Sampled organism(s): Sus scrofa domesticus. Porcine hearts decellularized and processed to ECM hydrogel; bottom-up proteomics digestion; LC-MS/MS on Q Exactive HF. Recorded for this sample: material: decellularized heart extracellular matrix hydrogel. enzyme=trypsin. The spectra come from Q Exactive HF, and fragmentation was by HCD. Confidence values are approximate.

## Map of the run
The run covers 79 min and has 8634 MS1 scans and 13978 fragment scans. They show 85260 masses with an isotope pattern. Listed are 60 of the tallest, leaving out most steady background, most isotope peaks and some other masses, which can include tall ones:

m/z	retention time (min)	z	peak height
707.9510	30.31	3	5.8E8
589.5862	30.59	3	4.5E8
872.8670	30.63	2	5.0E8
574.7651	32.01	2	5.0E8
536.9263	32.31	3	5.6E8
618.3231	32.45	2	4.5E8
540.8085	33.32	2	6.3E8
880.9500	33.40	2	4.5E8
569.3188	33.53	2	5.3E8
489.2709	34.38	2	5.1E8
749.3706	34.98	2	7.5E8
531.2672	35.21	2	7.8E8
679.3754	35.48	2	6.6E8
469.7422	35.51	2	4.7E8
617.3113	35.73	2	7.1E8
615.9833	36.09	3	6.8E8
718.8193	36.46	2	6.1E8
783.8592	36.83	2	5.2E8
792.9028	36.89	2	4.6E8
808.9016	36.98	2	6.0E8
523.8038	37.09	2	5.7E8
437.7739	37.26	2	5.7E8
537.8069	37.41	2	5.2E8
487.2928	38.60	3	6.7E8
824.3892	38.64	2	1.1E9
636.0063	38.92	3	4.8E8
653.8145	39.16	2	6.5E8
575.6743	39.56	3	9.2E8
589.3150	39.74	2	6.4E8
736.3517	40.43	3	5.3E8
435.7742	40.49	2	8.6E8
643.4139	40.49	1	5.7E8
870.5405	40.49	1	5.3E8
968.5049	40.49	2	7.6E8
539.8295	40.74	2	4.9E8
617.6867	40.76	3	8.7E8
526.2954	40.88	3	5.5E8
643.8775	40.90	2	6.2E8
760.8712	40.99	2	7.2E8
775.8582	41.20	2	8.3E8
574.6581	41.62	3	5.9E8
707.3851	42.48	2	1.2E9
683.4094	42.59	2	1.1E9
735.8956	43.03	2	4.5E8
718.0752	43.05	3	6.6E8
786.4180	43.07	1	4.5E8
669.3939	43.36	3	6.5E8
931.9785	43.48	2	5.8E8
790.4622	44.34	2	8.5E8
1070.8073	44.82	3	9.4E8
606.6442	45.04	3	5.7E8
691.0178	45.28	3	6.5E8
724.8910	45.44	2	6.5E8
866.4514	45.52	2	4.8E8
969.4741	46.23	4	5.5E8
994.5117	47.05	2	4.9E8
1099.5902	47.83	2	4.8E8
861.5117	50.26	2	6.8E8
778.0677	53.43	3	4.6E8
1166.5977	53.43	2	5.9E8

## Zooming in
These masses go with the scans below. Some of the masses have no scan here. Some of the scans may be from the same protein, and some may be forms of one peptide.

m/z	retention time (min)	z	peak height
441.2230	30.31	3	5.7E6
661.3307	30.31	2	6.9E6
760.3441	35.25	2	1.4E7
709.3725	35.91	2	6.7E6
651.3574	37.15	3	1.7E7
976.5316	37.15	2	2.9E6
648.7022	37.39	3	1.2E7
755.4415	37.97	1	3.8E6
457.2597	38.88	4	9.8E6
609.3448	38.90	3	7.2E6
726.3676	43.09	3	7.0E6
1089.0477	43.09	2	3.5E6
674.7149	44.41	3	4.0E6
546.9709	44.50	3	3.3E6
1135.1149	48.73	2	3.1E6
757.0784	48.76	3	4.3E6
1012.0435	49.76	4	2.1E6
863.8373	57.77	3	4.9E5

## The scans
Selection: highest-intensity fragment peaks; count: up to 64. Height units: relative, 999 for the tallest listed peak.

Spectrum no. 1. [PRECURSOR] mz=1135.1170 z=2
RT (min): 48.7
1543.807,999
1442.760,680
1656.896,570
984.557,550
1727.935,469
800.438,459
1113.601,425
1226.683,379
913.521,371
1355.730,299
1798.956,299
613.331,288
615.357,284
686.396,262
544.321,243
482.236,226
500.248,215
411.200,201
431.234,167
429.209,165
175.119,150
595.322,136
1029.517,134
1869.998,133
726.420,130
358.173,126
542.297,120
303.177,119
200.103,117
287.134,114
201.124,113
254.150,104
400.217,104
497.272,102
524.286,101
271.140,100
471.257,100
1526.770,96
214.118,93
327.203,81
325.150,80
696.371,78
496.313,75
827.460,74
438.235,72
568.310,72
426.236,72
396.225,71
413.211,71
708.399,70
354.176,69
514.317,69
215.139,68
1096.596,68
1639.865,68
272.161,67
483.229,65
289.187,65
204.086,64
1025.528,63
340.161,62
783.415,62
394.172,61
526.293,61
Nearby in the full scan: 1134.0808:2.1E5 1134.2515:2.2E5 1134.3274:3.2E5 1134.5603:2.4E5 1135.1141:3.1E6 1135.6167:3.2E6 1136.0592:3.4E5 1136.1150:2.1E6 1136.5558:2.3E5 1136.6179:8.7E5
What each peak is: 175.119 y(1); 303.177 y(2); 431.234 y(3); 544.321 y(4); 615.357 y(5); 686.396 y(6); 800.438 y(7); 913.521 y(8); 984.557 y(9); 1113.601 y(10); 1226.683 y(11); 1355.730 y(12); 1442.760 y(13); 1543.807 y(14); 1656.896 y(15); 1727.935 y(16); 1798.956 y(17); 1869.998 y(18); 201.124 b(2); 272.161 b(3); 400.217 b(4); 471.257 b(5); 542.297 b(6); 613.331 b(7); 726.420 b(8); 827.460 b(9); 783.415 y(7)-NH3; 1526.770 y(14)-NH3; 1639.865 y(15)-NH3; 254.150 b(3)-H2O; 524.286 b(6)-H2O; 595.322 b(7)-H2O; 708.399 b(8)-H2O; 1025.528 b(11)-H2O; 200.103 int. AQ; 214.118 int. AAA; 215.139 int. LT; 271.140 int. AQA; 287.134 int. SAQ; 327.203 int. AAAL; 358.173 int. SAQA
Best candidate: LSAQAAALTSELEALNAALQQR (high)
From: Nuclear mitotic apparatus protein 1 (NUMA1, A0A0B8RSH5)

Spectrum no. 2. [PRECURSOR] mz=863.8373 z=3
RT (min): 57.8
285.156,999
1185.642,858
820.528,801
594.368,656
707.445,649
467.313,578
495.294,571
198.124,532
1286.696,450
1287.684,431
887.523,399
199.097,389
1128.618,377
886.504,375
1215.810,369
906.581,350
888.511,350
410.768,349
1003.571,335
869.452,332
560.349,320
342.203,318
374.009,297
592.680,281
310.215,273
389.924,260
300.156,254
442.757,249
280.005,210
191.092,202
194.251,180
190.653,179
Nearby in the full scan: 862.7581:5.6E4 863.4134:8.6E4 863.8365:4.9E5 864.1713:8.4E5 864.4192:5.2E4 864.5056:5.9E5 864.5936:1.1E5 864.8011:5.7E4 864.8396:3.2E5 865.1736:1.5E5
What each peak is: 886.504 y(8); 1128.618 y(10); 1185.642 y(11); 1286.696 y(12); 285.156 b(2); 495.294 b(4); 594.368 b(5); 707.445 b(6); 820.528 b(7); 300.156 int. LDA; 310.215 int. PLV; 342.203 int. LLD
Best candidate: [Carbamidomethyl]-LNPLVLLLDAALTGELDVVQQAVK (low)
From: SH3 domain-containing protein (A0A8D0TUW5), if the peptide is right

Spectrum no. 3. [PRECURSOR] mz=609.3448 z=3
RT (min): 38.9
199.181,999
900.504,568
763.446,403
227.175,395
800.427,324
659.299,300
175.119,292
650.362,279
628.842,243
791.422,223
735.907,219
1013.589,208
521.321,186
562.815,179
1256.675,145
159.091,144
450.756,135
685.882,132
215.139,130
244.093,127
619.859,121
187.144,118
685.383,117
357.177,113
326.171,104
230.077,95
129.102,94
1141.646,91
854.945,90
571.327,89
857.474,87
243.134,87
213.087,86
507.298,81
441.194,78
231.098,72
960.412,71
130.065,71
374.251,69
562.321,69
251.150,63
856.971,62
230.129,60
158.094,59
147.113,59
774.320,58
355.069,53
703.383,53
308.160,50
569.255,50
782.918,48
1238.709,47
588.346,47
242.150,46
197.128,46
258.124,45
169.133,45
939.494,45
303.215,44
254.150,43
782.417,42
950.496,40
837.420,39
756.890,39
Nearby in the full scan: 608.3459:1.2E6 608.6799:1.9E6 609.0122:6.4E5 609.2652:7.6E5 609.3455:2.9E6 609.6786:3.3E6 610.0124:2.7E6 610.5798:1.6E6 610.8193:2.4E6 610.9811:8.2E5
What each peak is: 175.119 y(1); 303.215 y(2); 374.251 y(3); 521.321 y(4); 650.362 y(5); 763.446 y(6); 900.504 y(7); 450.756 y(7)++; 1013.589 y(8); 507.298 y(8)++; 1141.646 y(9); 571.327 y(9)++; 1256.675 y(10); 628.842 y(10)++; 735.907 y(12)++; 800.427 y(13)++; 856.971 y(14)++; 227.175 b(2); 685.383 b(6); 158.094 y(1)-NH3; 562.321 y(9)-H2O++; 562.815 y(9)-NH3++; 791.422 y(13)-H2O++; 199.181 a(2); 187.144 int. TI-CO; 197.128 int. TI-H2O; 213.087 int. ET-H2O; 215.139 int. TI; 231.098 int. ET; 242.150 int. QL; 243.134 int. LE; 244.093 int. DQ; 251.150 int. LH; 357.177 int. IDQ; 857.474 y(14)++ iso1
Best candidate: LLETIDQLHLEFAKR (high)
From: F-actin cross-linking protein (ACTN2, F1RHL9)

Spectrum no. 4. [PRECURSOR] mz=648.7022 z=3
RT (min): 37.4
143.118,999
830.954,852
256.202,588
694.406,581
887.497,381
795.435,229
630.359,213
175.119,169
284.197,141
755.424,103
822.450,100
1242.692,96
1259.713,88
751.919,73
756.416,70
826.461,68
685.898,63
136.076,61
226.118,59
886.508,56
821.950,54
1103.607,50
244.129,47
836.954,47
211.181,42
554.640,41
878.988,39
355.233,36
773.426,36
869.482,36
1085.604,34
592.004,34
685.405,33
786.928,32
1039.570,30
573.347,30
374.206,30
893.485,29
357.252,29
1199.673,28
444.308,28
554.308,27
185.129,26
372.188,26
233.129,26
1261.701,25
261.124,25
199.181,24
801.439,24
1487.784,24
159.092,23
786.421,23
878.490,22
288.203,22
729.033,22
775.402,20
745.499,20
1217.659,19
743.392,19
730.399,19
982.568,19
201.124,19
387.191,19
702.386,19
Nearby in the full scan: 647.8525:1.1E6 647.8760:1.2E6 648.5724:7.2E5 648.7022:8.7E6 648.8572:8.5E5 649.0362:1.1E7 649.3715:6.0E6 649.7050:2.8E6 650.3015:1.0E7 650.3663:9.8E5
What each peak is: 175.119 y(1); 444.308 y(3); 573.347 y(4); 702.386 y(5); 773.426 y(6); 886.508 y(7); 1259.713 y(10); 630.359 y(10)++; 694.406 y(11)++; 751.919 y(12)++; 795.435 y(13)++; 830.954 y(14)++; 554.308 y(14)+++; 887.497 y(15)++; 592.004 y(15)+++; 284.197 b(2); 355.233 b(3); 869.482 y(7)-NH3; 982.568 y(8)-NH3; 685.405 y(11)-H2O++; 685.898 y(11)-NH3++; 786.928 y(13)-NH3++; 821.950 y(14)-H2O++; 878.490 y(15)-H2O++; 878.988 y(15)-NH3++; 143.118 a(1); 256.202 a(2); 185.129 int. LA; 233.129 int. PY-CO; 244.129 int. DK; 261.124 int. PY; 374.206 int. PYI; 136.076 imm Y; 554.640 y(14)+++ iso1; 822.450 y(14)-H2O++ iso1
Best candidate: [Carbamidomethyl]-ILASDKPYILAEELRR (fairly high)
From: F-actin cross-linking protein (ACTN2, F1RHL9)

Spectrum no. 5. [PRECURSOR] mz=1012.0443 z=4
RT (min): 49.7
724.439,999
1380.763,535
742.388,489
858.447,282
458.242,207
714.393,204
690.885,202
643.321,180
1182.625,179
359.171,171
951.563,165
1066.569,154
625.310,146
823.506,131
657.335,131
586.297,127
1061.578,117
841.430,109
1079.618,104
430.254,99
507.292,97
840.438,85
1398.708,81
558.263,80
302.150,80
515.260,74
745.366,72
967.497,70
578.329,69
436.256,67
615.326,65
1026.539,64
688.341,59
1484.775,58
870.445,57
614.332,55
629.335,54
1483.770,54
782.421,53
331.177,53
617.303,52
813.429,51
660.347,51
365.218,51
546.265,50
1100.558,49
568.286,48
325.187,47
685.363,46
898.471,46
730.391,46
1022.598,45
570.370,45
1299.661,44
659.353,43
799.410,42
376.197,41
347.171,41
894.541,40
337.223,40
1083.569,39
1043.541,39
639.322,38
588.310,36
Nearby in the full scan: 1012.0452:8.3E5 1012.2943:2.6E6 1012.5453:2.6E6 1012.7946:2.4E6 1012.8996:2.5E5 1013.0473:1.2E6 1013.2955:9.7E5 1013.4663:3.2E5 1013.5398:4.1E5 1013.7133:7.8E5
What each peak is: no ion series assigned
Best candidate: unidentified

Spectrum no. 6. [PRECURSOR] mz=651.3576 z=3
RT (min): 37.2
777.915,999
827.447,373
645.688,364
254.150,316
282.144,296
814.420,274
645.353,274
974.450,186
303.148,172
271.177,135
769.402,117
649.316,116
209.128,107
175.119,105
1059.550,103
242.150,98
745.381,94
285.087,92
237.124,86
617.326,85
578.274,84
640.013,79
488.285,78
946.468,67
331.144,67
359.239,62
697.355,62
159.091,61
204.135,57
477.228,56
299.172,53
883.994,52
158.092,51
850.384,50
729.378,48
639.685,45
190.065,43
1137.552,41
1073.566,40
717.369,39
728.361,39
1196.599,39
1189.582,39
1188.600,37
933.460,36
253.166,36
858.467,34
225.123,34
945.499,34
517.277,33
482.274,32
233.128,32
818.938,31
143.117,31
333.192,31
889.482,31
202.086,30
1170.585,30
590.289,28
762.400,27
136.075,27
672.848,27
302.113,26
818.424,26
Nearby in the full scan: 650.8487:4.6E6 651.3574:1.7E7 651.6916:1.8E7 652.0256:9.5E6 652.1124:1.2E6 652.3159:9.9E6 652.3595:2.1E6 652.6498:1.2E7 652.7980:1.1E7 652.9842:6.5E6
What each peak is: 175.119 y(1); 359.239 y(3); 488.285 y(4); 617.326 y(5); 745.381 y(6); 858.467 y(7); 945.499 y(8); 1073.566 y(9); 1188.600 y(10); 672.848 y(11)++; 729.378 y(12)++; 777.915 y(13)++; 827.447 y(14)++; 883.994 y(15)++; 299.172 b(2); 889.482 b(15)++; 728.361 y(6)-NH3; 1170.585 y(10)-H2O; 769.402 y(13)-NH3++; 818.938 y(14)-NH3++; 282.144 b(2)-NH3; 158.092 a(1); 271.177 a(2); 645.353 prec-H2O+++; 645.688 prec-NH3+++; 242.150 int. LQ; 482.274 int. PIRD
Best candidate: [Carbamidomethyl]-QLVPIRDQSLQEELAR (fairly high)
From: F-actin cross-linking protein (ACTN2, F1RHL9)

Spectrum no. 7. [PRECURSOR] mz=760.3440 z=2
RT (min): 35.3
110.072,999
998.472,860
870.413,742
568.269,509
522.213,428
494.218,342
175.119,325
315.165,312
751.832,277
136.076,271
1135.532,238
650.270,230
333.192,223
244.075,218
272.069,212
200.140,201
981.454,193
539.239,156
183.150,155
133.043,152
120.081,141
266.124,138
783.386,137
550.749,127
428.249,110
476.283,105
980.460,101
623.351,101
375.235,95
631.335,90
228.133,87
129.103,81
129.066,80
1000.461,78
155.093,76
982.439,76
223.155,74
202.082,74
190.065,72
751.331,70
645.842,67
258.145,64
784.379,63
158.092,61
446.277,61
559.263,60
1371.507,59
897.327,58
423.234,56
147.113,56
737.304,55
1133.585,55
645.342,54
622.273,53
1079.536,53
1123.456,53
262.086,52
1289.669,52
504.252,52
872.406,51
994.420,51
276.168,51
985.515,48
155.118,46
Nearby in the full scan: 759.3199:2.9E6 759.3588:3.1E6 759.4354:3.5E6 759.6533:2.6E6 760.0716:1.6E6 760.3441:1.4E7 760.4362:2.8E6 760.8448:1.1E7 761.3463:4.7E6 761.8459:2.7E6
What each peak is: 175.119 y(1); 375.235 y(3); 476.283 y(4); 623.351 y(5); 783.386 y(6); 870.413 y(7); 998.472 y(8); 1135.532 y(9); 568.269 y(9)++; 272.069 b(2); 522.213 b(4); 650.270 b(5); 737.304 b(6); 897.327 b(7); 158.092 y(1)-NH3; 980.460 y(8)-H2O; 981.454 y(8)-NH3; 559.263 y(9)-H2O++; 244.075 a(2); 494.218 a(4); 622.273 a(5); 751.331 prec-H2O++; 751.832 prec-NH3++; 266.124 int. HQ; 539.239 int. C[Carbamidomethyl]IHQ; 110.072 imm H; 120.081 imm F; 133.043 imm C(cam)
Best candidate: [Gln->pyro-Glu]-QC[Carbamidomethyl]IHQSC[Carbamidomethyl]FTSLR (high)
From: Microfibril associated protein 5 (MFAP5, A0A8D0WIR8)

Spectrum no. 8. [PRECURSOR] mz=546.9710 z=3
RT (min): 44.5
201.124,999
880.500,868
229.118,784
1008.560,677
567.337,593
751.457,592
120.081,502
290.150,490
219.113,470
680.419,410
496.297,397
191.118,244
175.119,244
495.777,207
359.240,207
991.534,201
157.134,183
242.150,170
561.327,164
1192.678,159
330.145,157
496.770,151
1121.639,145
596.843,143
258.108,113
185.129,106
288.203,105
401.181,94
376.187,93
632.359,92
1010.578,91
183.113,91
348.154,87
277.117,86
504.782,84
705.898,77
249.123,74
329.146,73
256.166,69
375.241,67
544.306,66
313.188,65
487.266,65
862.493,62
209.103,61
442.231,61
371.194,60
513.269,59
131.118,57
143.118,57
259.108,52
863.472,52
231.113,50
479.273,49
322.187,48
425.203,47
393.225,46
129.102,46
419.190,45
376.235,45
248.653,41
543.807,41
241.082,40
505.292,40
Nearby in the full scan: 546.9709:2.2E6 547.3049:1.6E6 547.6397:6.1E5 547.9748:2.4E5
What each peak is: 175.119 y(1); 288.203 y(2); 359.240 y(3); 496.297 y(4); 248.653 y(4)++; 567.337 y(5); 680.419 y(6); 751.457 y(7); 376.235 y(7)++; 880.500 y(8); 1008.560 y(9); 504.782 y(9)++; 1121.639 y(10); 561.327 y(10)++; 1192.678 y(11); 596.843 y(11)++; 632.359 y(12)++; 705.898 y(13)++; 229.118 b(2); 376.187 b(3); 479.273 y(4)-NH3; 862.493 y(8)-H2O; 863.472 y(8)-NH3; 991.534 y(9)-NH3; 495.777 y(9)-H2O++; 201.124 a(2); 157.134 int. AL-CO; 185.129 int. AL; 191.118 int. FA-CO; 209.103 int. AH; 219.113 int. FA; 242.150 int. LQ; 249.123 int. EF-CO; 256.166 int. AAL; 258.108 int. QE; 259.108 int. EF-H2O; 277.117 int. EF; 290.150 int. FAA; 313.188 int. ALQ; 322.187 int. LAH; 329.146 int. QEA; 330.145 int. EFA-H2O; 348.154 int. EFA; 371.194 int. LQE; 393.225 int. ALAH; 419.190 int. EFAA; 442.231 int. ALQE; 120.081 imm F
Best candidate: VEFAALQEALAHALR (high)
From: Nuclear mitotic apparatus protein 1 (NUMA1, A0A0B8RSH5)

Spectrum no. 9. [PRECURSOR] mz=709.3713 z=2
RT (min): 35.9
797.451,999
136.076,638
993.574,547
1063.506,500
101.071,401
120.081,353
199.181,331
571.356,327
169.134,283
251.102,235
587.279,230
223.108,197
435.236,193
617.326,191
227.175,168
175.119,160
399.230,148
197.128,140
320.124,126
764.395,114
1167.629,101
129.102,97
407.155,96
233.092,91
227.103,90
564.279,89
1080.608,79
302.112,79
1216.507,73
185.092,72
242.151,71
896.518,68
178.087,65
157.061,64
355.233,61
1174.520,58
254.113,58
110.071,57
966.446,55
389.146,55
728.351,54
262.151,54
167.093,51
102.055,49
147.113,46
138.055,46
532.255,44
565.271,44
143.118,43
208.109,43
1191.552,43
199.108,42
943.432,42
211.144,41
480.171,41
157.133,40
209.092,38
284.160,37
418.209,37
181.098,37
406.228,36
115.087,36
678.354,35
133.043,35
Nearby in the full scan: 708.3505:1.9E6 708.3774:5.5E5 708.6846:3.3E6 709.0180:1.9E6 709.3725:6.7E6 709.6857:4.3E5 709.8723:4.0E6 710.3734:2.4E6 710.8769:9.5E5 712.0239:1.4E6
What each peak is: 175.119 y(1); 262.151 y(2); 571.356 y(5); 797.451 y(7); 399.230 y(7)++; 896.518 y(8); 993.574 y(9); 1080.608 y(10); 1167.629 y(11); 251.102 b(2); 233.092 b(2)-H2O; 320.124 b(3)-H2O; 407.155 b(4)-H2O; 223.108 a(2); 169.134 int. PV-CO; 185.092 int. SP; 197.128 int. PV; 199.108 int. PE-CO; 209.092 int. PE-H2O; 211.144 int. PL; 227.103 int. PE; 284.160 int. SPV; 102.055 imm E; 136.076 imm Y
Best candidate: YSSSPVPEPLVSR (high)
From: SH3 domain-containing protein (A0A8D0TUW5)

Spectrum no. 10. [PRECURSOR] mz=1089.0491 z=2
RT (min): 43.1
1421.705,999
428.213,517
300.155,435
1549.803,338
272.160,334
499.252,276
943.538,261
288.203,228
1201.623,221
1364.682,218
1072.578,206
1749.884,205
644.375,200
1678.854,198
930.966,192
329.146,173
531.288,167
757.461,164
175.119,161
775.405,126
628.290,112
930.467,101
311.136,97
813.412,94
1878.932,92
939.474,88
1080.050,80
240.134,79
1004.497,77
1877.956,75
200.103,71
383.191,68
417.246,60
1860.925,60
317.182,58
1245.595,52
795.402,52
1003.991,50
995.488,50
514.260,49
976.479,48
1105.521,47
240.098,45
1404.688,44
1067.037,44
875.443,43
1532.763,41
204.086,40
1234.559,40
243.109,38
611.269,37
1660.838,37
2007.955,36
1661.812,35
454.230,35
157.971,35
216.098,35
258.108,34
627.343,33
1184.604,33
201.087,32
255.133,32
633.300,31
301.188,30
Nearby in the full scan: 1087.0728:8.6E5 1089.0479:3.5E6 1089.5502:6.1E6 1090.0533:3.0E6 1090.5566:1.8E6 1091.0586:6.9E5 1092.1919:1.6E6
What each peak is: 175.119 y(1); 288.203 y(2); 417.246 y(3); 531.288 y(4); 644.375 y(5); 757.461 y(6); 943.538 y(7); 1072.578 y(8); 1201.623 y(9); 1364.682 y(10); 1421.705 y(11); 1549.803 y(12); 775.405 y(12)++; 1678.854 y(13); 1749.884 y(14); 875.443 y(14)++; 1877.956 y(15); 939.474 y(15)++; 1003.991 y(16)++; 300.155 b(2); 428.213 b(3); 499.252 b(4); 628.290 b(5); 813.412 b(7); 976.479 b(8); 1105.521 b(9); 1234.559 b(10); 514.260 y(4)-NH3; 627.343 y(5)-NH3; 1184.604 y(9)-NH3; 1404.688 y(11)-NH3; 1532.763 y(12)-NH3; 1660.838 y(13)-H2O; 1661.812 y(13)-NH3; 1860.925 y(15)-NH3; 930.467 y(15)-H2O++; 930.966 y(15)-NH3++; 995.488 y(16)-NH3++; 611.269 b(5)-NH3; 795.402 b(7)-H2O; 272.160 a(2); 1080.050 prec-H2O++; 200.103 int. QA; 201.087 int. AE; 240.098 int. EQ-H2O; 258.108 int. EQ; 311.136 int. EQA-H2O; 329.146 int. EQA; 1004.497 y(16)++ iso1
Best candidate: [Carbamidomethyl]-LEQAEKGYEEWLLNEIR (fairly high)
From: F-actin cross-linking protein (ACTN2, F1RHL9)

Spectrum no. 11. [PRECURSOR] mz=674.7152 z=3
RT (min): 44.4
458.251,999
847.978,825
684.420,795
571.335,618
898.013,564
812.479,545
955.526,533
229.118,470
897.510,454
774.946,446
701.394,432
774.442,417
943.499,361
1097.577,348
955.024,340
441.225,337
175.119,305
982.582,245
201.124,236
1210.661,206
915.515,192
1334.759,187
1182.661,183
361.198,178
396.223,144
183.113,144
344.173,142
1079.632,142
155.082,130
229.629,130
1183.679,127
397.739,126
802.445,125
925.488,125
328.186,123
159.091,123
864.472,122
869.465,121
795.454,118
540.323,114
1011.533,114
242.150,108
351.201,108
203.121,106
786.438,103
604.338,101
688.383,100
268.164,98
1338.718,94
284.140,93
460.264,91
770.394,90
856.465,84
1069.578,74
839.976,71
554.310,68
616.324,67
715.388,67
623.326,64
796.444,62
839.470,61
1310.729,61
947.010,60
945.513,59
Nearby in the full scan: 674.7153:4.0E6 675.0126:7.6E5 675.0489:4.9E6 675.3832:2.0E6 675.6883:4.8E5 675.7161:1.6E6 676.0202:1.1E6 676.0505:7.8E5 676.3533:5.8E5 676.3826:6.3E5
What each peak is: 175.119 y(1); 361.198 y(2); 458.251 y(3); 229.629 y(3)++; 571.335 y(4); 684.420 y(5); 812.479 y(6); 982.582 y(8); 1079.632 y(9); 540.323 y(9)++; 1334.759 y(12); 774.442 y(14)++; 847.978 y(15)++; 897.510 y(16)++; 955.024 y(17)++; 229.118 b(2); 328.186 b(3); 688.383 b(6); 856.465 b(8); 943.499 b(9); 1097.577 b(11); 1210.661 b(12); 1338.718 b(13); 344.173 y(2)-NH3; 441.225 y(3)-NH3; 554.310 y(4)-NH3; 795.454 y(6)-NH3; 839.470 y(15)-NH3++; 925.488 b(9)-H2O; 915.515 b(17)-H2O++; 201.124 a(2); 1069.578 a(11); 1182.661 a(12); 1310.729 a(13); 155.082 int. PG; 242.150 int. LQ; 268.164 int. PGL; 284.140 int. PW; 396.223 int. PGLQ; 460.264 int. VFGR; 159.091 imm W; 774.946 y(14)++ iso1; 839.976 y(15)-NH3++ iso1; 898.013 y(16)++ iso1; 955.526 y(17)++ iso1
Best candidate: LDVFGRPASPGLQLLPWR (high)
From: SH3 domain-containing protein (A0A8D0TUW5)

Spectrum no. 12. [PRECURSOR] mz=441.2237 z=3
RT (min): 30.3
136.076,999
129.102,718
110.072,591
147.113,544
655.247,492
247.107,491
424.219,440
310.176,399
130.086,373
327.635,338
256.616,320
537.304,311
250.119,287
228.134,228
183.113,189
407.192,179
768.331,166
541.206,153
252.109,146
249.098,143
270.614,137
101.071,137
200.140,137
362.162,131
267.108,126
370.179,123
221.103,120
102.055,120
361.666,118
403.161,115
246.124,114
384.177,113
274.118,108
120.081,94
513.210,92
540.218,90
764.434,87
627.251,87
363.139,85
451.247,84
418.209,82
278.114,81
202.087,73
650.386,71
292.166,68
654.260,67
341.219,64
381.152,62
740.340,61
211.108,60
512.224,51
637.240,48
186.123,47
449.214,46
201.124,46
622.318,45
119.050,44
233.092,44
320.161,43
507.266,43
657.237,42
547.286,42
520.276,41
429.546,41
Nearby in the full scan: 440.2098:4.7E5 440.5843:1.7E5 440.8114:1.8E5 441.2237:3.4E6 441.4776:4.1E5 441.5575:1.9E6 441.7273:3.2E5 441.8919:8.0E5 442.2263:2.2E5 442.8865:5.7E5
What each peak is: 147.113 y(1); 310.176 y(2); 424.219 y(3); 537.304 y(4); 650.386 y(5); 764.434 y(6); 451.247 y(7)++; 129.102 y(1)-H2O; 130.086 y(1)-NH3; 292.166 y(2)-H2O; 407.192 y(3)-NH3; 520.276 y(4)-NH3; 274.118 b(2)-H2O; 403.161 b(3)-H2O; 540.218 b(4)-H2O; 541.206 b(4)-NH3; 270.614 b(4)-H2O++; 654.260 b(5)-H2O; 655.247 b(5)-NH3; 327.635 b(5)-H2O++; 768.331 b(6)-NH3; 384.177 b(6)-H2O++; 101.071 a(1); 200.140 int. NI-CO; 228.134 int. NI; 249.098 int. EH-H2O; 250.119 int. NY-CO; 252.109 int. HN; 267.108 int. EH; 278.114 int. NY; 341.219 int. NII; 363.139 int. EHN-H2O; 381.152 int. EHN; 102.055 imm E; 110.072 imm H; 136.076 imm Y
Best candidate: QYEHNIINYK (high)
From: F-actin cross-linking protein (ACTN2, F1RHL9)

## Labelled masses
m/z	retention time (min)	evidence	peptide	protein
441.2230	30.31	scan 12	QYEHNIINYK	ACTN2
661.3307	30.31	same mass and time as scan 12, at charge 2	QYEHNIINYK	ACTN2
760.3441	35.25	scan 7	[Gln->pyro-Glu]-QC[Carbamidomethyl]IHQSC[Carbamidomethyl]FTSLR	MFAP5
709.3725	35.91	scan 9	YSSSPVPEPLVSR	SH3 domain-containing protein (A0A8D0TUW5)
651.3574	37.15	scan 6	[Carbamidomethyl]-QLVPIRDQSLQEELAR	ACTN2
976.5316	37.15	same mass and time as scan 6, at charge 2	[Carbamidomethyl]-QLVPIRDQSLQEELAR	ACTN2
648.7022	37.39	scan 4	[Carbamidomethyl]-ILASDKPYILAEELRR	ACTN2
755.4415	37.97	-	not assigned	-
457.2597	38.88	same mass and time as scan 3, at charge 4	LLETIDQLHLEFAKR	ACTN2
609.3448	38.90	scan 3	LLETIDQLHLEFAKR	ACTN2
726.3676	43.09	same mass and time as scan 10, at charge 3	[Carbamidomethyl]-LEQAEKGYEEWLLNEIR	ACTN2
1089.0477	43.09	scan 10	[Carbamidomethyl]-LEQAEKGYEEWLLNEIR	ACTN2
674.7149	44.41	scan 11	LDVFGRPASPGLQLLPWR	SH3 domain-containing protein (A0A8D0TUW5)
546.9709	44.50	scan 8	VEFAALQEALAHALR	NUMA1
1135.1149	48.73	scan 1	LSAQAAALTSELEALNAALQQR	NUMA1
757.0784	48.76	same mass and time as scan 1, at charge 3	LSAQAAALTSELEALNAALQQR	NUMA1
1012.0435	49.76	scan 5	not assigned	-
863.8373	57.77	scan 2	[Carbamidomethyl]-LNPLVLLLDAALTGELDVVQQAVK (only a guess)	SH3 domain-containing protein (A0A8D0TUW5), if the peptide is right

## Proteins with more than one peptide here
- Scans 1 and 8: 2 peptides of Nuclear mitotic apparatus protein 1 (NUMA1, A0A0B8RSH5). These scans cover residues 495-516 and 1029-1043 of its 2088 residues.
- Scans 3, 4, 6, 10 and 12: 5 peptides of F-actin cross-linking protein (ACTN2, F1RHL9). These scans cover residues 378-394, 510-524, 616-631, 680-689 and 837-852 of its 894 residues.
- Scans 9 and 11: 2 peptides of SH3 domain-containing protein (A0A8D0TUW5). These scans cover residues 79-91 and 280-297 of its 848 residues. Scan 2 may belong here too.